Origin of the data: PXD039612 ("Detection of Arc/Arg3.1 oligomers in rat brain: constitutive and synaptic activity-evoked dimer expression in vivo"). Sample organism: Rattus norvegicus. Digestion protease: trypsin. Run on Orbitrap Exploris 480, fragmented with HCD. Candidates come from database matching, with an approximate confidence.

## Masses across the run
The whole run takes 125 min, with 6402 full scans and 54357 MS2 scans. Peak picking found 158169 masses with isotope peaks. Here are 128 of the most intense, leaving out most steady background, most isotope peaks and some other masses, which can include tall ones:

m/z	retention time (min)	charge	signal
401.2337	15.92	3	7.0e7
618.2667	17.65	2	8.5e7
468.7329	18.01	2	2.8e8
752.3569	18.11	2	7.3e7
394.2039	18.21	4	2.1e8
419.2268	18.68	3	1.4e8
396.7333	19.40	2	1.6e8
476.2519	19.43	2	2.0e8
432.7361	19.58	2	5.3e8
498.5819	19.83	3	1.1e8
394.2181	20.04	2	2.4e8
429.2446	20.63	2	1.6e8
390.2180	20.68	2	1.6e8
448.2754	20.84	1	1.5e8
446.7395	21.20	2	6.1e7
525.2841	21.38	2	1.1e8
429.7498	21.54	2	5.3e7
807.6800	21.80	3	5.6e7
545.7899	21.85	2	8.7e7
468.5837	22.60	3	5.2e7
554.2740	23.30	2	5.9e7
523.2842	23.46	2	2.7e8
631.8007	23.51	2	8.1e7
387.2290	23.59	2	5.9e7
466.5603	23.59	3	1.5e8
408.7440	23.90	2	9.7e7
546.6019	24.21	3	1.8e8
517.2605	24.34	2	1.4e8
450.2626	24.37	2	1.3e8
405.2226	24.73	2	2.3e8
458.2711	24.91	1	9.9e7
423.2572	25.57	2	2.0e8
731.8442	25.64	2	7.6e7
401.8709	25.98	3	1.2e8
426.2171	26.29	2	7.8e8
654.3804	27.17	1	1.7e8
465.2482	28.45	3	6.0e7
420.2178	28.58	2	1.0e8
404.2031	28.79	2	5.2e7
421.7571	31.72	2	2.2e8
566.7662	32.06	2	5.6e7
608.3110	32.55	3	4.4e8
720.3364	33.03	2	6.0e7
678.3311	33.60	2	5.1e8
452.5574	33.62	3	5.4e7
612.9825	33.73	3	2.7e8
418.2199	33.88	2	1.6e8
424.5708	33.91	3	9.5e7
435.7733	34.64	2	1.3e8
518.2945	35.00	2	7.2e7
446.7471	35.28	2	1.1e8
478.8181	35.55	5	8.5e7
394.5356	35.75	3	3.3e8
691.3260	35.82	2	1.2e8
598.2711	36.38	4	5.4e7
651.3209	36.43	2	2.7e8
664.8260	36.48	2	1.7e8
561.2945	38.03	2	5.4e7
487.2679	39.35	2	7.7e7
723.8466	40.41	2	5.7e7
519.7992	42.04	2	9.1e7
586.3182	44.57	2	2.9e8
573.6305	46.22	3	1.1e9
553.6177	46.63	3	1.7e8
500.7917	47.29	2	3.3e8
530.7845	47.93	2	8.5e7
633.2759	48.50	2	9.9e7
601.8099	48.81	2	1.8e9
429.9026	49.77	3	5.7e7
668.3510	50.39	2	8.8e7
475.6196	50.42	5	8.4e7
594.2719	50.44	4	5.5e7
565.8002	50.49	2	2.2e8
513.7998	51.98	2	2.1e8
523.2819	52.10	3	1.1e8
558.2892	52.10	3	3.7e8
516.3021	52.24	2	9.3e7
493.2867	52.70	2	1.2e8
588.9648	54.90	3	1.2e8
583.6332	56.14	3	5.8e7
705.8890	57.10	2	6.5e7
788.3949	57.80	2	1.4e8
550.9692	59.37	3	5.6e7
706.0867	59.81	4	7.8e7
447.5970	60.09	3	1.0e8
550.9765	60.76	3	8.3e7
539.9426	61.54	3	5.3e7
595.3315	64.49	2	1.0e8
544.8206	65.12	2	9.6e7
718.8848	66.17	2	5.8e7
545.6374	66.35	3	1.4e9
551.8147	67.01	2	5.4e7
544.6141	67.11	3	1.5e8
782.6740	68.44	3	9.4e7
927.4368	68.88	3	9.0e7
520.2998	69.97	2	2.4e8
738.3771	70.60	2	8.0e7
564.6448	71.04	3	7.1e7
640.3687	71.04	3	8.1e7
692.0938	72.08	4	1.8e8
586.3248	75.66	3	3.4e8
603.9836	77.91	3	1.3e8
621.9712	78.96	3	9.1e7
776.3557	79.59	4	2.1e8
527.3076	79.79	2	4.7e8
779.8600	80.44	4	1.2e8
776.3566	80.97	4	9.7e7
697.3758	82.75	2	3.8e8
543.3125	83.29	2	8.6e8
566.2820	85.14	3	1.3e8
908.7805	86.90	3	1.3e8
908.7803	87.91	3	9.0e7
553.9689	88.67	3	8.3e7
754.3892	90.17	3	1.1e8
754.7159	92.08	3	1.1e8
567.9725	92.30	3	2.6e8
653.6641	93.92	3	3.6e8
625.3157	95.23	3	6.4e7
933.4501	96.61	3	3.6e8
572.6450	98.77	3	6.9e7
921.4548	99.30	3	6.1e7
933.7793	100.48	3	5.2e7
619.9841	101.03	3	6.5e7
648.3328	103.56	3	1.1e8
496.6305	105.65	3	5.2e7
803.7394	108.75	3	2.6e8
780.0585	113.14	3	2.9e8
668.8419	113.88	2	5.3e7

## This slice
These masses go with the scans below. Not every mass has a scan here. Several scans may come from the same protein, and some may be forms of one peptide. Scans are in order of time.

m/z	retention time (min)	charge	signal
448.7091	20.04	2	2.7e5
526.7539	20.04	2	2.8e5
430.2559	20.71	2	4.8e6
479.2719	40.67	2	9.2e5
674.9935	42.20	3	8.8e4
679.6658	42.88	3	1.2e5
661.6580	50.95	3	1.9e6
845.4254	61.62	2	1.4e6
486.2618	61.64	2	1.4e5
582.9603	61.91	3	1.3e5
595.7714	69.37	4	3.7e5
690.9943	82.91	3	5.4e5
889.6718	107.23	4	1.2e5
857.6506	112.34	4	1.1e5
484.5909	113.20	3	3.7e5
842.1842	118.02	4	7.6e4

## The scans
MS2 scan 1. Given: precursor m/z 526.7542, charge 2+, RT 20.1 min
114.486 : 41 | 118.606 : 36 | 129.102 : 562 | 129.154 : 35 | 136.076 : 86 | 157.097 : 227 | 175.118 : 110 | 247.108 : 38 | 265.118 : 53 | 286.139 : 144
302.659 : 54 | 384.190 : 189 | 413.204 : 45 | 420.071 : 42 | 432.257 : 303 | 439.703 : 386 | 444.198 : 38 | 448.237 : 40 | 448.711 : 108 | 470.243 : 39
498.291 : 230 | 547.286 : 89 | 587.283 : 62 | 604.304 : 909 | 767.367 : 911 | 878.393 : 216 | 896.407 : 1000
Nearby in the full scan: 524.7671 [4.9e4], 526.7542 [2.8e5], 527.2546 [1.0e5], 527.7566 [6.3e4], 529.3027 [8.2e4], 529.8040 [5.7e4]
What it could be: {"GVEYGDKER": "99%"}
Peak labels: y(1)+ +R (175.118), y(3)+ +KE (432.257), y(4)+ +D (547.286), y(5)+ +G (604.304), y(5)++ (302.659), y(6)+ +Y (767.367), y(6)++ (384.190), y(7)+ +E (896.407), y(7)++ (448.711), b(2)+ +GV (157.097), b(3)+ +E (286.139), b(8)+ (878.393), b(8)++ (439.703), y(5)-NH3+ (587.283), a(2)+ (129.102), immonium Y (136.076)

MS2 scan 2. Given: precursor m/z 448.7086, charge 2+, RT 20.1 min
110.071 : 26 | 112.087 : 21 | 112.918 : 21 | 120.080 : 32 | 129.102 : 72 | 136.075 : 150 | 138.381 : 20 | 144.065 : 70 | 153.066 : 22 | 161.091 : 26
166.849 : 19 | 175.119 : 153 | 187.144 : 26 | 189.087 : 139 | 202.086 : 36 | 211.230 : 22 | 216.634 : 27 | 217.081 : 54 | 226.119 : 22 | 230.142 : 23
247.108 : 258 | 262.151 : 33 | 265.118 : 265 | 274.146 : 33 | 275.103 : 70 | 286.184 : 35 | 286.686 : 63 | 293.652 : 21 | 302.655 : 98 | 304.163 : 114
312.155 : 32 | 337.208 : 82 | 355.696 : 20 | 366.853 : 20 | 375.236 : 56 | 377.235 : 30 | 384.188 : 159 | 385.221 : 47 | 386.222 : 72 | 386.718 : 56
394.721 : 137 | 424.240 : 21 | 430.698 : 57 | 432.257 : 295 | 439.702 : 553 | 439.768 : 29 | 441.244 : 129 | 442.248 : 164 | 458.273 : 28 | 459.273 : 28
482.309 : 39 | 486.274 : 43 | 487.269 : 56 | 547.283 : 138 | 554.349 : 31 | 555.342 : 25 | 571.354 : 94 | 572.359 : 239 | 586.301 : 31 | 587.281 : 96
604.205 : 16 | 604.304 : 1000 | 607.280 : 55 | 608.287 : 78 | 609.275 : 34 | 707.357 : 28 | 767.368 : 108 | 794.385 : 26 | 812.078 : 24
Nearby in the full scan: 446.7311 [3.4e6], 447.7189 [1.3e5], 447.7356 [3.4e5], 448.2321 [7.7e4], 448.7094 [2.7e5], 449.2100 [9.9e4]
Relative to scan 1, this peptide measures about 156.09 Da lighter. The two peak together, so the shorter may have broken off the longer in the ion source. Shared peaks include that scan's y(1)+, y(3)+, y(4)+, y(5)+, y(5)++, y(6)+ and y(6)++.
What it could be: {"EYGDKER": "99%"}
Peak labels: y(1)+ +R (175.119), y(2)+ +E (304.163), y(3)+ +K (432.257), y(4)+ +D (547.283), y(4)++ (274.146), y(5)+ +G (604.304), y(5)++ (302.655), y(6)+ +Y (767.368), y(6)++ (384.188), y(5)-NH3+ (587.281), y(5)-H2O++ (293.652), b(2)-H2O+ (275.103), a(2)+ (265.118), parent-H2O++ (439.702), immonium R-NH3 (112.087), immonium Y (136.075)

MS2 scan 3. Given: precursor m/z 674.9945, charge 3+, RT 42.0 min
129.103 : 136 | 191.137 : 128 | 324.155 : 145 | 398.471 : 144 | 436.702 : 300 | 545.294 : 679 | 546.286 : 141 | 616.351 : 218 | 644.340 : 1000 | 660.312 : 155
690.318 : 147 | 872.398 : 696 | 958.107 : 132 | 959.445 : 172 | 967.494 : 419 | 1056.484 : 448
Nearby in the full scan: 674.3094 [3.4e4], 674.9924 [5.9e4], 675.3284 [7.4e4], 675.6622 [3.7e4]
What it could be: {"KLEC[Carbamidomethyl]LPPEPSPDDPDSVK": "90%"}
Peak labels: y(5)+ (545.294), y(6)+ +D (660.312), y(8)+ +PD (872.398), y(8)++ (436.702), y(9)+ +S (959.445), y(10)+ +P (1056.484), y(13)++ +PPE (690.318), b(5)+ (644.340), b(8)+ +PPE (967.494), y(1)-H2O+ (129.103), a(5)+ (616.351), int PPE (324.155)

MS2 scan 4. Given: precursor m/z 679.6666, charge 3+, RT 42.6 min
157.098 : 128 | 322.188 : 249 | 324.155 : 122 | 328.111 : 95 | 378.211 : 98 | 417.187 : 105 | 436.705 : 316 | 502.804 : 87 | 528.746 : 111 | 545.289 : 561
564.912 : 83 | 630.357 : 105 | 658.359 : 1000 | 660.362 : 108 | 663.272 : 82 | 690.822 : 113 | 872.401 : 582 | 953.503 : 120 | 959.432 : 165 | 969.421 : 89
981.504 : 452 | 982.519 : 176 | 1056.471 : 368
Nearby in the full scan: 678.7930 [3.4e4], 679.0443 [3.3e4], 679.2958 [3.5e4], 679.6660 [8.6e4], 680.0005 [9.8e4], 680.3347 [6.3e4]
What it could be: {"K[Methyl]LEC[Carbamidomethyl]LPPEPSPDDPDSVK": "20%", "KLE[Methyl]C[Carbamidomethyl]LPPEPSPDDPDSVK": "20%"}
Peak labels (top candidate): y(5)+ (545.289), y(8)+ +PDD (872.401), y(8)++ (436.705), y(9)+ +S (959.432), y(10)+ +P (1056.471), y(10)++ (528.746), b(5)+ (658.359), b(6)++ +P (378.211), b(8)+ +PE (981.504), int PPE (324.155)

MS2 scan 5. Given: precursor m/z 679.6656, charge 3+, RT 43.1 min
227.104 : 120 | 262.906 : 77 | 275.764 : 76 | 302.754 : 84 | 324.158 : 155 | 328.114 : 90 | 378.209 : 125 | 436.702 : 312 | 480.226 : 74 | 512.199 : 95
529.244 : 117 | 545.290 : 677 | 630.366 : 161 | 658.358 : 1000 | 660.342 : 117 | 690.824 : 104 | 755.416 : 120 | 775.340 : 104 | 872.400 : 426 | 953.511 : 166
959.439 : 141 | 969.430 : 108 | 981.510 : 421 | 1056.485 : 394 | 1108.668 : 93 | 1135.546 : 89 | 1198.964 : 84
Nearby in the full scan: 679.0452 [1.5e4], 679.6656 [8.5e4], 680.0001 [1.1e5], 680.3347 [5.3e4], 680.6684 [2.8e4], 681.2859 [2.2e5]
What it could be: {"K[Methyl]LEC[Carbamidomethyl]LPPEPSPDDPDSVK": "20%", "KLE[Methyl]C[Carbamidomethyl]LPPEPSPDDPDSVK": "20%"}
Peak labels (top candidate): y(5)+ (545.290), y(7)+ +DD (775.340), y(8)+ +P (872.400), y(8)++ (436.702), y(9)+ +S (959.439), y(9)++ (480.226), y(10)+ +P (1056.485), b(5)+ (658.358), b(6)+ +P (755.416), b(6)++ (378.209), b(8)+ +PE (981.510), a(5)+ (630.366), a(8)+ (953.511), int PE (227.104), int PPE (324.158), int PDD (328.114), int PSPDD (512.199)

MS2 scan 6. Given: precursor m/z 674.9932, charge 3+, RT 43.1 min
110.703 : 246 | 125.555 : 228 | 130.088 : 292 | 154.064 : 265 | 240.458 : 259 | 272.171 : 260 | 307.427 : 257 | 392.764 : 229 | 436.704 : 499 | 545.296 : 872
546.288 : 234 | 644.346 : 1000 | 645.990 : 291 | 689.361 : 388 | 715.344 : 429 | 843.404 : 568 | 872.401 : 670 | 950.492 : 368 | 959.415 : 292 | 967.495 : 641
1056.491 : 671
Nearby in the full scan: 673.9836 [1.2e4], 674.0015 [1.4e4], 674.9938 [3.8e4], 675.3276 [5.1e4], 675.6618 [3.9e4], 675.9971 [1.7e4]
Same precursor as scan 3. The peaks in common include scan 3's b(5)+, b(8)+, y(5)+, y(8)+, y(8)++ and y(10)+.
What it could be: {"KLEC[Carbamidomethyl]LPPEPSPDDPDSVK": "90%"}
Peak labels: y(5)+ (545.296), y(8)+ +PDD (872.401), y(8)++ (436.704), y(10)+ +PS (1056.491), b(5)+ (644.346), b(8)+ +PPE (967.495), y(1)-NH3+ (130.088)

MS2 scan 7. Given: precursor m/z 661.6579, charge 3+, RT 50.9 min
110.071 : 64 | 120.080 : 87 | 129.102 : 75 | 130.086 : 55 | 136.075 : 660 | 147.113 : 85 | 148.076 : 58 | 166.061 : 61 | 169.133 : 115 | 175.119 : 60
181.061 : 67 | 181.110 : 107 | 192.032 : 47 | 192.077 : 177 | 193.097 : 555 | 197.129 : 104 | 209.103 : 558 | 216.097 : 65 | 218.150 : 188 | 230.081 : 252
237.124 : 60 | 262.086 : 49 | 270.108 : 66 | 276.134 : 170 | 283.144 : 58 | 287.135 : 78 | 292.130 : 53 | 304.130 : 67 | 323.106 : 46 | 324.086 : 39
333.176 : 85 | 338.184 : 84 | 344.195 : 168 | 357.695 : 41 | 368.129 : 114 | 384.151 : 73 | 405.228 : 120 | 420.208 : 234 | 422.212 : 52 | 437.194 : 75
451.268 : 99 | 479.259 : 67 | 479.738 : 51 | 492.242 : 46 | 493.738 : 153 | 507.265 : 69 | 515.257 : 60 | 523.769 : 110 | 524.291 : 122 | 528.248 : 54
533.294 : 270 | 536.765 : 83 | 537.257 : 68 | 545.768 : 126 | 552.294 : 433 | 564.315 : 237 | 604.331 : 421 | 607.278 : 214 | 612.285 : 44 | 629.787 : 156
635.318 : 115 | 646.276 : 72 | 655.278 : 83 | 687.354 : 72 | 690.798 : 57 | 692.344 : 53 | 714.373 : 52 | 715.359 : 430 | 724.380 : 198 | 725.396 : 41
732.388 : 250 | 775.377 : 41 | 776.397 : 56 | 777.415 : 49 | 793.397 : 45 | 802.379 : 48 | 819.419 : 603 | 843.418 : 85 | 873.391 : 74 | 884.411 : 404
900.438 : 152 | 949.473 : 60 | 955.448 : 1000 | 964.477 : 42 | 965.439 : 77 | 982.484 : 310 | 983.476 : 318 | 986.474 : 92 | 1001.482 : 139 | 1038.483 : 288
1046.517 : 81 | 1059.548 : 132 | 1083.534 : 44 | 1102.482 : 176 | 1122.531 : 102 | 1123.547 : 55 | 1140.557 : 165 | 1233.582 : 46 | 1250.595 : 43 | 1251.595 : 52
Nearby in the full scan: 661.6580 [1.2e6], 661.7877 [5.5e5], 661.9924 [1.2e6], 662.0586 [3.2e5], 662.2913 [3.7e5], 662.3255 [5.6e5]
What it could be: {"AHPVFYQGTYSQALSDAK": "99%"}
Peak labels: y(1)+ +K (147.113), y(2)+ +A (218.150), y(3)+ +D (333.176), y(4)+ +S (420.208), y(5)+ +L (533.294), y(6)+ +A (604.331), y(7)+ +Q (732.388), y(8)+ +S (819.419), y(9)+ +Y (982.484), y(10)+ +T (1083.534), y(11)+ +G (1140.557), b(2)+ +AH (209.103), b(4)+ +PV (405.228), b(5)+ +F (552.294), b(6)+ +Y (715.359), b(7)+ +Q (843.418), b(7)++ (422.212), b(8)+ +G (900.438), b(9)+ +T (1001.482), b(11)+ +YS (1251.595), y(1)-H2O+ (129.102), y(1)-NH3+ (130.086), y(7)-H2O+ (714.373), y(7)-H2O++ (357.695), y(9)-H2O+ (964.477), y(11)-H2O+ (1122.531), y(12)-H2O+ (1250.595), b(9)-H2O+ (983.476), b(9)-H2O++ (492.242), b(11)-H2O+ (1233.582), a(2)+ (181.110), int PV-CO (169.133), int PV (197.129), int SQ (216.097), int QGT (287.135), int YQ (292.130), int PVF (344.195), int PVFYQ (635.318), int PVFYQG (692.344), immonium H (110.071), immonium F (120.080), immonium Y (136.075)

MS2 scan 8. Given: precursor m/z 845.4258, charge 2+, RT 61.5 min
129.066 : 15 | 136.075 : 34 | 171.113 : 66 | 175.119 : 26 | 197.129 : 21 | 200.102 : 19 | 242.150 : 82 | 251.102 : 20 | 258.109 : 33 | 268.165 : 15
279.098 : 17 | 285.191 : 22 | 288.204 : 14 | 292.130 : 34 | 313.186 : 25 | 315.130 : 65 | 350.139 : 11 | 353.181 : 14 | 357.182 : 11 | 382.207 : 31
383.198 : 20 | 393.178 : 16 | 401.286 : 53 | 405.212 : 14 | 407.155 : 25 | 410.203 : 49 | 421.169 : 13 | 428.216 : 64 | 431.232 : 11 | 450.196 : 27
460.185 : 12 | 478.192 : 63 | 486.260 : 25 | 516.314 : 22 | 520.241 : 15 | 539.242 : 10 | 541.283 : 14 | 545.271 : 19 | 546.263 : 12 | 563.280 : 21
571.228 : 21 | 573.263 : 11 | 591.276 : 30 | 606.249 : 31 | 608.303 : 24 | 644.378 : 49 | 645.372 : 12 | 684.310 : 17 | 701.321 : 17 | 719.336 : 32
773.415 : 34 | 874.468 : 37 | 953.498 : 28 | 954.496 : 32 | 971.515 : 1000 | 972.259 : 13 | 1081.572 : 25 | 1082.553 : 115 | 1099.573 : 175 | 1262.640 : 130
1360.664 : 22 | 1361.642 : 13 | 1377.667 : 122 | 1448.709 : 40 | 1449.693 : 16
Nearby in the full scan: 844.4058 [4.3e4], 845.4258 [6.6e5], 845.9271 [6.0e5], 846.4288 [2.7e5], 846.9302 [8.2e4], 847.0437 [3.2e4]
What it could be: {"IGAADYQPTEQDILR": "99%"}
Peak labels: y(1)+ +R (175.119), y(2)+ +L (288.204), y(3)+ +I (401.286), y(4)+ +D (516.314), y(5)+ +Q (644.378), y(6)+ +E (773.415), y(7)+ +T (874.468), y(8)+ +P (971.515), y(8)++ (486.260), y(9)+ +Q (1099.573), y(10)+ +Y (1262.640), y(11)+ +D (1377.667), y(12)+ +A (1448.709), b(2)+ +IG (171.113), b(3)+ +A (242.150), b(4)+ +A (313.186), b(5)+ +D (428.216), b(6)+ +Y (591.276), b(7)+ +Q (719.336), y(8)-H2O+ (953.498), y(8)-NH3+ (954.496), y(9)-H2O+ (1081.572), y(9)-NH3+ (1082.553), y(9)-H2O++ (541.283), b(5)-H2O+ (410.203), b(6)-H2O+ (573.263), b(7)-H2O+ (701.321), a(4)+ (285.191), a(6)+ (563.280), int GA (129.066), int GAA (200.102), int DY-CO (251.102), int EQ (258.109), int DY (279.098), int YQ (292.130), int GAAD (315.130), int DYQ (407.155), int AADY (421.169), int ADYQ (478.192), immonium Y (136.075)

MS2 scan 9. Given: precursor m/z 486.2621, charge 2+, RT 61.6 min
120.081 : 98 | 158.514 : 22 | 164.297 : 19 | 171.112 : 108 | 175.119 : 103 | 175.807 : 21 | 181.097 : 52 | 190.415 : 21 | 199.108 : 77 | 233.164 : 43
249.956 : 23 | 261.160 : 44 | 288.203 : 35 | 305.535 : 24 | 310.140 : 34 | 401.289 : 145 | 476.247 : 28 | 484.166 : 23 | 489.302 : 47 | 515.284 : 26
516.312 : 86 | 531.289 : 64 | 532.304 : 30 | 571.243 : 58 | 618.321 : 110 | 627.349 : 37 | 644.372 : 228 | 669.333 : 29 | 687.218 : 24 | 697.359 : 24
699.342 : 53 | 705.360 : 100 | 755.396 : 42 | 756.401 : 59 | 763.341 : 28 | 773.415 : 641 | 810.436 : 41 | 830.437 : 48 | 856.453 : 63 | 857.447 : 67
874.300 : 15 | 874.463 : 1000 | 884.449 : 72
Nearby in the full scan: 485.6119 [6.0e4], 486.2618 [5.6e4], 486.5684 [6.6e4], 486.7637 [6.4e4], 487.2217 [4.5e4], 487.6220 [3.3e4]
Relative to scan 8, the neutral mass is about 718.33 Da lighter. The two peak together, so the shorter may have broken off the longer in the ion source. The peaks in common include that scan's y(1)+, y(2)+, y(3)+, y(4)+, y(5)+, y(6)+ and y(7)+.
What it could be: {"PTEQDILR": "99%"}
Peak labels: y(1)+ +R (175.119), y(2)+ +L (288.203), y(3)+ +I (401.289), y(4)+ +D (516.312), y(5)+ +Q (644.372), y(6)+ +E (773.415), y(7)+ +T (874.463), b(2)+ +PT (199.108), y(5)-NH3+ (627.349), y(7)-H2O+ (856.453), b(2)-H2O+ (181.097), b(3)-H2O+ (310.140), a(2)+ (171.112)

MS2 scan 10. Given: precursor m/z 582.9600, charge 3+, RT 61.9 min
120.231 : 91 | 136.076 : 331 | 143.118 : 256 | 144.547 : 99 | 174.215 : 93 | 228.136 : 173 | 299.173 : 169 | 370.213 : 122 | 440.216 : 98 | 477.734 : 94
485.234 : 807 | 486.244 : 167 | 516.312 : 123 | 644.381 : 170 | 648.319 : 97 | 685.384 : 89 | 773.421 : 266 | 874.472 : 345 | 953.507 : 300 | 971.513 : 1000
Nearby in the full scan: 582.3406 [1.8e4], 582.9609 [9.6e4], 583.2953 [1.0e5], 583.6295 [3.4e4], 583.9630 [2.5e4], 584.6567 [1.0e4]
Relative to scan 8, this peptide measures about 57.02 Da heavier. Shared peaks include that scan's y(4)+, y(5)+, y(6)+, y(7)+ and y(8)+. Shifted by that mass: that scan's b(2)+ to 228.136, b(3)+ to 299.173, b(4)+ to 370.213, b(5)+ to 485.234.
What it could be: {"[Carbamidomethyl]-IGAADYQPTEQDILR": "75%"}
Peak labels: y(4)+ (516.312), y(5)+ +Q (644.381), y(6)+ +E (773.421), y(7)+ +T (874.472), y(8)+ +P (971.513), b(2)+ +[Carbamidomethyl]-IG (228.136), b(3)+ +A (299.173), b(4)+ +A (370.213), b(5)+ +D (485.234), y(8)-H2O+ (953.507), a(1)+ (143.118), immonium Y (136.076)

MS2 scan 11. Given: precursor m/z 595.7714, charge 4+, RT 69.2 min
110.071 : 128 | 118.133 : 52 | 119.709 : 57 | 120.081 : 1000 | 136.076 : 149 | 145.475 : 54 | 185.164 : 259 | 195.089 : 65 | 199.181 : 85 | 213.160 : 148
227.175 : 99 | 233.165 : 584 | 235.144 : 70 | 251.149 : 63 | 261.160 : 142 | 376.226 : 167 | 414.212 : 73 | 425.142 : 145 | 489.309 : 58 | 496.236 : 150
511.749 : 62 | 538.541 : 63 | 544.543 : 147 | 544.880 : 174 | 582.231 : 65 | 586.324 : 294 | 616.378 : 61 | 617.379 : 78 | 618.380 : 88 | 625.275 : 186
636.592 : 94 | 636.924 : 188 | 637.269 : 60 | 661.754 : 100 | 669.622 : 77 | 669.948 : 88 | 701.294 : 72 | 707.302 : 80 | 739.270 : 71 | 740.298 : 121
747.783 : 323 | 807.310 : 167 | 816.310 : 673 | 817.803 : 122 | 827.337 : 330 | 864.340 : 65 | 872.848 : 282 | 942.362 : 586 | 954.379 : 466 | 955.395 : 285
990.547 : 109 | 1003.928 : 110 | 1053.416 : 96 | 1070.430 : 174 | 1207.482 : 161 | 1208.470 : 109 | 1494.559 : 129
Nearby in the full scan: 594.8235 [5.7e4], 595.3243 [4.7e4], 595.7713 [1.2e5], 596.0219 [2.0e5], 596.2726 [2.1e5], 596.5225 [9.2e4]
What it could be: {"FLLVYLHGDDHQDSDEFC[Carbamidomethyl]R[Methyl]": "75%", "FLLVYLHGDDHQDSDE[Methyl]FC[Carbamidomethyl]R": "15%"}
Peak labels (top candidate): y(3)+ +FC[Carbamidomethyl]R[Methyl] (496.236), y(4)+ +E (625.275), y(5)+ +D (740.298), y(6)+ +S (827.337), y(7)+ +D (942.362), y(8)+ +Q (1070.430), y(9)+ +H (1207.482), y(10)++ +D (661.754), y(12)+ +GD (1494.559), y(12)++ (747.783), y(13)++ +H (816.310), y(13)+++ (544.543), y(14)++ +L (872.848), y(14)+++ (582.231), y(15)++ +Y (954.379), y(15)+++ (636.592), y(16)++ +V (1003.928), y(16)+++ (669.622), y(17)+++ +L (707.302), b(2)+ +FL (261.160), y(12)-NH3++ (739.270), y(13)-H2O++ (807.310), y(14)-NH3++ (864.340), a(2)+ (233.165), int LV-CO (185.164), int HG (195.089), int LL-CO (199.181), int LV (213.160), int LL (227.175), int LH (251.149), int LVY (376.226), int YLH (414.212), int HGDD (425.142), int LLVY (489.309), immonium H (110.071), immonium F (120.081), immonium Y (136.076), y(13)+++ 13C (544.880), y(15)+++ 13C (636.924)

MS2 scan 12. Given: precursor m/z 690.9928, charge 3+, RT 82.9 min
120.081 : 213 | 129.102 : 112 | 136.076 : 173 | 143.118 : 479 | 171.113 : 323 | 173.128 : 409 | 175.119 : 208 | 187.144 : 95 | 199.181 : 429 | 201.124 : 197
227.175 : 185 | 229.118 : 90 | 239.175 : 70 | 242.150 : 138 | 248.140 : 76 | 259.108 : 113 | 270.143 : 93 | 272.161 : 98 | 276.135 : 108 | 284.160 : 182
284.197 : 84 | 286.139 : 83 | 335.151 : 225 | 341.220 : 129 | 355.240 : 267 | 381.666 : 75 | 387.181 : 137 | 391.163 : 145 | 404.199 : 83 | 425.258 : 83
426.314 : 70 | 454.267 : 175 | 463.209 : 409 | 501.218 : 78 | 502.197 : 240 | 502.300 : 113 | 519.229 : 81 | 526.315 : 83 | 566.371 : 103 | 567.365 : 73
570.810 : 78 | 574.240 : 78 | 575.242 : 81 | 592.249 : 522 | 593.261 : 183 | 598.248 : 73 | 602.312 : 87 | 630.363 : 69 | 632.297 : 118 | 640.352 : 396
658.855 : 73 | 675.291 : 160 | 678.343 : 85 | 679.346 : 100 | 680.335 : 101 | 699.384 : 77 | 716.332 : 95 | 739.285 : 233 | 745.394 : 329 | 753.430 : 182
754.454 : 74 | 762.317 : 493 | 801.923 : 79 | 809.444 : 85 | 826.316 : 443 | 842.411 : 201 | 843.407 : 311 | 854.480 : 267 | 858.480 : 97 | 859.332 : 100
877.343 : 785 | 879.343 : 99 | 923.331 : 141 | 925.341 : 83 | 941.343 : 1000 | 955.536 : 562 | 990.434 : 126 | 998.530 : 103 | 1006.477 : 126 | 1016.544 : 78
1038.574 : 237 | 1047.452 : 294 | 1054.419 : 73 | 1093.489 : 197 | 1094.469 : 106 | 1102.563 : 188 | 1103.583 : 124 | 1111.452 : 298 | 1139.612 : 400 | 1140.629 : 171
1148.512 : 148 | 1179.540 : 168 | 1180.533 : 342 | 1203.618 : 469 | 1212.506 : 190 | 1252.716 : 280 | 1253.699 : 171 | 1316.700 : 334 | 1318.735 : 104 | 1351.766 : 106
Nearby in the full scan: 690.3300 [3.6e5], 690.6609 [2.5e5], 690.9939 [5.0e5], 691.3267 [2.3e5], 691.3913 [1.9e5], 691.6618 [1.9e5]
What it could be: {"LLQFQDLTGIDSM[Oxidation]EQC[Carbamidomethyl]R via the M+1 peak": "99%"}
Peak labels: y(1)+ +R (175.119), y(2)+ +C[Carbamidomethyl] (335.151), y(3)+ +Q (463.209), y(4)+ +E (592.249), y(5)+ +M[Oxidation] (739.285), y(6)+ +S (826.316), y(7)+ +D (941.343), y(8)+ +I (1054.419), y(9)+ +G (1111.452), y(10)+ +T (1212.506), b(2)+ +LL (227.175), b(3)+ +Q (355.240), b(4)+ +F (502.300), b(5)+ +Q (630.363), b(6)+ +D (745.394), b(7)+ +L (858.480), b(9)+ +TG (1016.544), y(4)-H2O+ (574.240), y(5)-CH4SO+ (675.291), y(6)-CH4SO+ (762.317), y(7)-CH4SO+ (877.343), y(7)-H2O+ (923.331), y(8)-CH4SO+ (990.434), y(9)-CH4SO+ (1047.452), y(10)-NH3++ (598.248), b(9)-H2O+ (998.530), a(2)+ (199.181), int LTG (272.161), int GID (286.139), int FQD (391.163), immonium F (120.081), y(4)-H2O+ 13C (575.242)

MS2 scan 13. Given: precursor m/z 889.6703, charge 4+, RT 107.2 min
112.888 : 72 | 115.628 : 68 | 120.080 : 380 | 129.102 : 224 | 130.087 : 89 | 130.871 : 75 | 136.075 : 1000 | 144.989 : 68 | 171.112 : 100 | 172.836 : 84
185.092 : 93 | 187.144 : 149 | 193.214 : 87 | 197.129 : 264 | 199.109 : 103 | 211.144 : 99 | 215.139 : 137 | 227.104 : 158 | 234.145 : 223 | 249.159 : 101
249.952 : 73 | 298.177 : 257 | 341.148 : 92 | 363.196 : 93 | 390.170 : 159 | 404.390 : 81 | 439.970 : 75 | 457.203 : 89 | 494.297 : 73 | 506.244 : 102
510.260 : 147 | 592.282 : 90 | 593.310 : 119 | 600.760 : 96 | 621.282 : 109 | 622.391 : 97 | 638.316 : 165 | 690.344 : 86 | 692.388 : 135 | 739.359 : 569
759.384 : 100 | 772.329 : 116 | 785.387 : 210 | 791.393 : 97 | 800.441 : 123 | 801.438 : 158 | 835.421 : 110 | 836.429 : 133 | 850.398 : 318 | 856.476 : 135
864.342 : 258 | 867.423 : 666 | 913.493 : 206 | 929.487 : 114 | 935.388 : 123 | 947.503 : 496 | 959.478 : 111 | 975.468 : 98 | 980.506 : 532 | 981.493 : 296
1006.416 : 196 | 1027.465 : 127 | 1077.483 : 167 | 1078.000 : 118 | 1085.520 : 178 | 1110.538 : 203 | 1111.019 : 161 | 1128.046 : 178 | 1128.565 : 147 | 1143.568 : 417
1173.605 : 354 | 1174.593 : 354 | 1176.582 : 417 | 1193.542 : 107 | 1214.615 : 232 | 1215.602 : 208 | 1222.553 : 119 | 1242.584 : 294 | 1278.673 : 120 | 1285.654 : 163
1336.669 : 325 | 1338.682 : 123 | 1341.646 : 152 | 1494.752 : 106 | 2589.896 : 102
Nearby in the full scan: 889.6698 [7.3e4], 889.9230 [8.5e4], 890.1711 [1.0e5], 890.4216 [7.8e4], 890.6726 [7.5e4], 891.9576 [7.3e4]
What it could be: {"KSPLTIC[Carbamidomethyl]FPEYPGSNTYEDAAAYIQTQFESK": "90%"}
Peak labels: y(2)+ +SK (234.145), y(4)+ +FE (510.260), y(5)+ +Q (638.316), y(6)+ +T (739.359), y(7)+ +Q (867.423), y(8)+ +I (980.506), y(9)+ +Y (1143.568), y(10)+ +A (1214.615), y(11)+ +A (1285.654), b(7)+ (800.441), b(8)+ +F (947.503), b(10)+ +PE (1173.605), b(11)+ +Y (1336.669), y(1)-H2O+ (129.102), y(1)-NH3+ (130.087), y(5)-NH3+ (621.282), y(7)-NH3+ (850.398), y(12)-H2O+ (1338.682), b(2)-NH3+ (199.109), b(6)-H2O+ (622.391), b(8)-H2O+ (929.487), int SP (185.092), int LT-CO (187.144), int LT-H2O (197.129), int PL (211.144), int LT (215.139), int PE (227.104), int SPL (298.177), int PEY (390.170), int PGSNT (457.203), immonium F (120.080), immonium Y (136.075)

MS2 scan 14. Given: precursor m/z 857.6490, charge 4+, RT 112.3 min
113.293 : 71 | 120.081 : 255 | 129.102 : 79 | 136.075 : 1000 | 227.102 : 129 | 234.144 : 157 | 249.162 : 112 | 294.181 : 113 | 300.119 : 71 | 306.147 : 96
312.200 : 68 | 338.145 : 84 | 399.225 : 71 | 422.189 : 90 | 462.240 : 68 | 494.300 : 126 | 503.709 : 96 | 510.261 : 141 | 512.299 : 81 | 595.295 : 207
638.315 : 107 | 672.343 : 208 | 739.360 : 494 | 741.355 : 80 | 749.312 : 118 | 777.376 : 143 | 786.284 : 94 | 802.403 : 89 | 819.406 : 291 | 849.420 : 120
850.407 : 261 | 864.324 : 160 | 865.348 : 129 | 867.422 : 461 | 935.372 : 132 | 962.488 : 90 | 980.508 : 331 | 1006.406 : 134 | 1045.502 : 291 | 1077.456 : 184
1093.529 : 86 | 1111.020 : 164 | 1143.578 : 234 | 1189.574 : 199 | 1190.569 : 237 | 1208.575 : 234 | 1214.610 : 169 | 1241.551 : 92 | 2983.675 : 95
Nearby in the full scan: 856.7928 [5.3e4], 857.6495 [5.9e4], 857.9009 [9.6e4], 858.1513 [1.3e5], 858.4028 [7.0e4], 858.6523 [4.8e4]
Compared with scan 13, the neutral mass is about 128.09 Da lighter. Recurring here: scan 13's y(2)+, y(4)+, y(5)+, y(6)+, y(7)+, y(8)+, y(9)+ and y(10)+. Shifted by that mass: scan 13's b(7)+ to 672.343 (b(6)+ here), b(8)+ to 819.406 (b(7)+ here), b(10)+ to 1045.502 (b(9)+ here), b(11)+ to 1208.575 (b(10)+ here).
What it could be: {"SPLTIC[Carbamidomethyl]FPEYPGSNTYEDAAAYIQTQFESK": "90%"}
Peak labels: y(2)+ +SK (234.144), y(4)+ +FE (510.261), y(5)+ +Q (638.315), y(6)+ +T (739.360), y(7)+ +Q (867.422), y(8)+ +I (980.508), y(9)+ +Y (1143.578), y(10)+ +A (1214.610), b(4)+ (399.225), b(5)+ +I (512.299), b(6)+ +C[Carbamidomethyl] (672.343), b(7)+ +F (819.406), b(9)+ +PE (1045.502), b(10)+ +Y (1208.575), y(1)-H2O+ (129.102), y(7)-H2O+ (849.420), y(7)-NH3+ (850.407), y(8)-H2O+ (962.488), b(5)-H2O+ (494.300), b(10)-H2O+ (1190.569), int PE (227.102), int AAY (306.147), immonium F (120.081), immonium Y (136.075)

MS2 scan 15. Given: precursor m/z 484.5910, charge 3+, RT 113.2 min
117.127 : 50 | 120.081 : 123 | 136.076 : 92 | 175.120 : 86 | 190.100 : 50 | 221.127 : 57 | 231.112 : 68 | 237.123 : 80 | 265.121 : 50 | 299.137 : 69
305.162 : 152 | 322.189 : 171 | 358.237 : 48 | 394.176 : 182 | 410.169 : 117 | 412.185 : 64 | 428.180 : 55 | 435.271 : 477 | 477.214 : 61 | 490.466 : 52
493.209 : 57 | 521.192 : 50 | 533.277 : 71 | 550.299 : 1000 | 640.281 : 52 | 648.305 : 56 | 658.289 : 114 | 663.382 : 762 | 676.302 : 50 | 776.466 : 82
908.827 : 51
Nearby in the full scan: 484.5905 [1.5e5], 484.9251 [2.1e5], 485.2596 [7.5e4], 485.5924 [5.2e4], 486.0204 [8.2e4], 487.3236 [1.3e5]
What it could be: {"FTYYTILDIFR": "99%"}
Peak labels: y(1)+ +R (175.120), y(2)+ +F (322.189), y(3)+ +I (435.271), y(4)+ +D (550.299), y(5)+ +L (663.382), y(6)+ +I (776.466), b(3)+ +FTY (412.185), b(5)+ +YT (676.302), y(2)-NH3+ (305.162), y(4)-NH3+ (533.277), b(2)-H2O+ (231.112), b(3)-H2O+ (394.176), b(5)-H2O+ (658.289), a(2)+ (221.127), a(5)+ (648.305), int TYY-H2O (410.169), int TYY (428.180), immonium F (120.081), immonium Y (136.076)

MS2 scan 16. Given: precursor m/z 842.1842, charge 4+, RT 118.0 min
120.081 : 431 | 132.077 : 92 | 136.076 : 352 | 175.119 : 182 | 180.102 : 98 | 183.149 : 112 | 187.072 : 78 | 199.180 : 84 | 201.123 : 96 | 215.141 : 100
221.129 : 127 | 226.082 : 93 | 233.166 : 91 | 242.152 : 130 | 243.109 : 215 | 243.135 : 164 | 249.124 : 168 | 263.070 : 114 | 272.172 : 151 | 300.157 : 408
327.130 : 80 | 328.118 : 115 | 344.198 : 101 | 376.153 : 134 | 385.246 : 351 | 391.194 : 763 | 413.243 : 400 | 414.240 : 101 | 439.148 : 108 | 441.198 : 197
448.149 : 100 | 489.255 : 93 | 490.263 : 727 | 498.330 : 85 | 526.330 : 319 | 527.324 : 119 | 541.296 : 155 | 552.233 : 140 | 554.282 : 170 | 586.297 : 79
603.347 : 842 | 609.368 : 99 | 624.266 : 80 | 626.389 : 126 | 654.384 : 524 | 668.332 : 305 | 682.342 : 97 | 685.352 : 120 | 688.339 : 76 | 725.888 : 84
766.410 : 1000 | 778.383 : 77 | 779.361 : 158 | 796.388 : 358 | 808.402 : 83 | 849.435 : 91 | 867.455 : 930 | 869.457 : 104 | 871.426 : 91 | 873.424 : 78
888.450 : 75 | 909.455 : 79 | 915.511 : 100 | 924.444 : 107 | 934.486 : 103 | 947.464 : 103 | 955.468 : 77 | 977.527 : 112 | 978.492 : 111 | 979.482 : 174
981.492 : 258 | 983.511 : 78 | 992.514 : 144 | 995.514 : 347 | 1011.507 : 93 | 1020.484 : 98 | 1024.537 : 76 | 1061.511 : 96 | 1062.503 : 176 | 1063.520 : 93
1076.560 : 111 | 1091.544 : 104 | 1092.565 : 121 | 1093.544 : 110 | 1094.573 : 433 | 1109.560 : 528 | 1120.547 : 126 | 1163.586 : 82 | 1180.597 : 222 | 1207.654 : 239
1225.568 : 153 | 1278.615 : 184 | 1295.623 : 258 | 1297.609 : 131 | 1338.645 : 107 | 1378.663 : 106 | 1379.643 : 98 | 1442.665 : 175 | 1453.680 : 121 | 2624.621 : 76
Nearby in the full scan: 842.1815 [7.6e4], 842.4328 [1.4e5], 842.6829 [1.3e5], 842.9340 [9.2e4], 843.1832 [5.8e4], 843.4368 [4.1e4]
What it could be: {"LEGLIQPDDLINQLTFIM[Oxidation]DANQTYLVSER": "90%"}
Peak labels: y(1)+ +R (175.119), y(3)+ +SE (391.194), y(4)+ +V (490.263), y(5)+ +L (603.347), y(6)+ +Y (766.410), y(7)+ +T (867.455), y(8)+ +Q (995.514), y(9)+ +N (1109.560), y(10)+ +A (1180.597), y(11)+ +D (1295.623), y(12)+ +M[Oxidation] (1442.665), y(13)++ +I (778.383), b(2)+ +LE (243.135), b(3)+ +G (300.157), b(4)+ +L (413.243), b(5)+ +I (526.330), b(6)+ +Q (654.384), b(9)+ +PDD (981.492), b(10)+ +L (1094.573), b(11)+ +I (1207.654), y(8)-NH3+ (978.492), y(8)-H2O++ (489.255), y(9)-H2O+ (1091.544), y(12)-CH4SO+ (1378.663), b(8)-NH3+ (849.435), b(10)-H2O+ (1076.560), a(2)+ (215.141), a(4)+ (385.246), a(5)+ (498.330), a(6)+ (626.389), int EG (187.072), int TF-CO (221.129), int IQ (242.152), int NQ (243.109), int TF (249.124), int M[Oxidation]D (263.070), int IM[Oxidation]D (376.153), int PDDL (441.198), int M[Oxidation]DAN (448.149), int PDDLI (554.282), immonium F (120.081), immonium Y (136.076)

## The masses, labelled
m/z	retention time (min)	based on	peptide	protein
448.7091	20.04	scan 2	EYGDKER	Gnao1
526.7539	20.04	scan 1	GVEYGDKER	Gnao1
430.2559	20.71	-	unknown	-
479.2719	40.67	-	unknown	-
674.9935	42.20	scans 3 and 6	KLEC[Carbamidomethyl]LPPEPSPDDPDSVK	Faf2
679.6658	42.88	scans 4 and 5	K[Methyl]LEC[Carbamidomethyl]LPPEPSPDDPDSVK (only a guess)	Faf2, if the peptide is right
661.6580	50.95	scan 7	AHPVFYQGTYSQALSDAK	Faf2
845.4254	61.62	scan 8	IGAADYQPTEQDILR	Gnao1
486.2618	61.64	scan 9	PTEQDILR	Gnao1
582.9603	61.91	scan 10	[Carbamidomethyl]-IGAADYQPTEQDILR (uncertain)	Gnao1, if the peptide is right
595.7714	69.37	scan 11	FLLVYLHGDDHQDSDEFC[Carbamidomethyl]R[Methyl] (site uncertain)	Faf2
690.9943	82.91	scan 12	LLQFQDLTGIDSM[Oxidation]EQC[Carbamidomethyl]R via the M+1 peak	Faf2
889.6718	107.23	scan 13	KSPLTIC[Carbamidomethyl]FPEYPGSNTYEDAAAYIQTQFESK	Gnao1
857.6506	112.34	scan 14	SPLTIC[Carbamidomethyl]FPEYPGSNTYEDAAAYIQTQFESK	Gnao1
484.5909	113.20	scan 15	FTYYTILDIFR	Faf2
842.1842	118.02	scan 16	LEGLIQPDDLINQLTFIM[Oxidation]DANQTYLVSER	Faf2

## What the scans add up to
- Scans 1, 2, 8, 9, 13 and 14: 6 peptides of Guanine nucleotide-binding protein G(o) subunit alpha (Gnao1, P59215). These scans cover residues 92-100, 163-177 and 281-311 of its 354 residues. Scan 10 may belong here too.
- Scans 3, 6, 7, 11, 12, 15 and 16: 6 peptides of Fas associated factor family member 2 (Faf2, A0A0G2JTA0). These scans cover residues 17-33, 105-115, 150-167, 172-190, 249-277 and 346-363 of its 445 residues. Scans 4 and 5 may belong here too.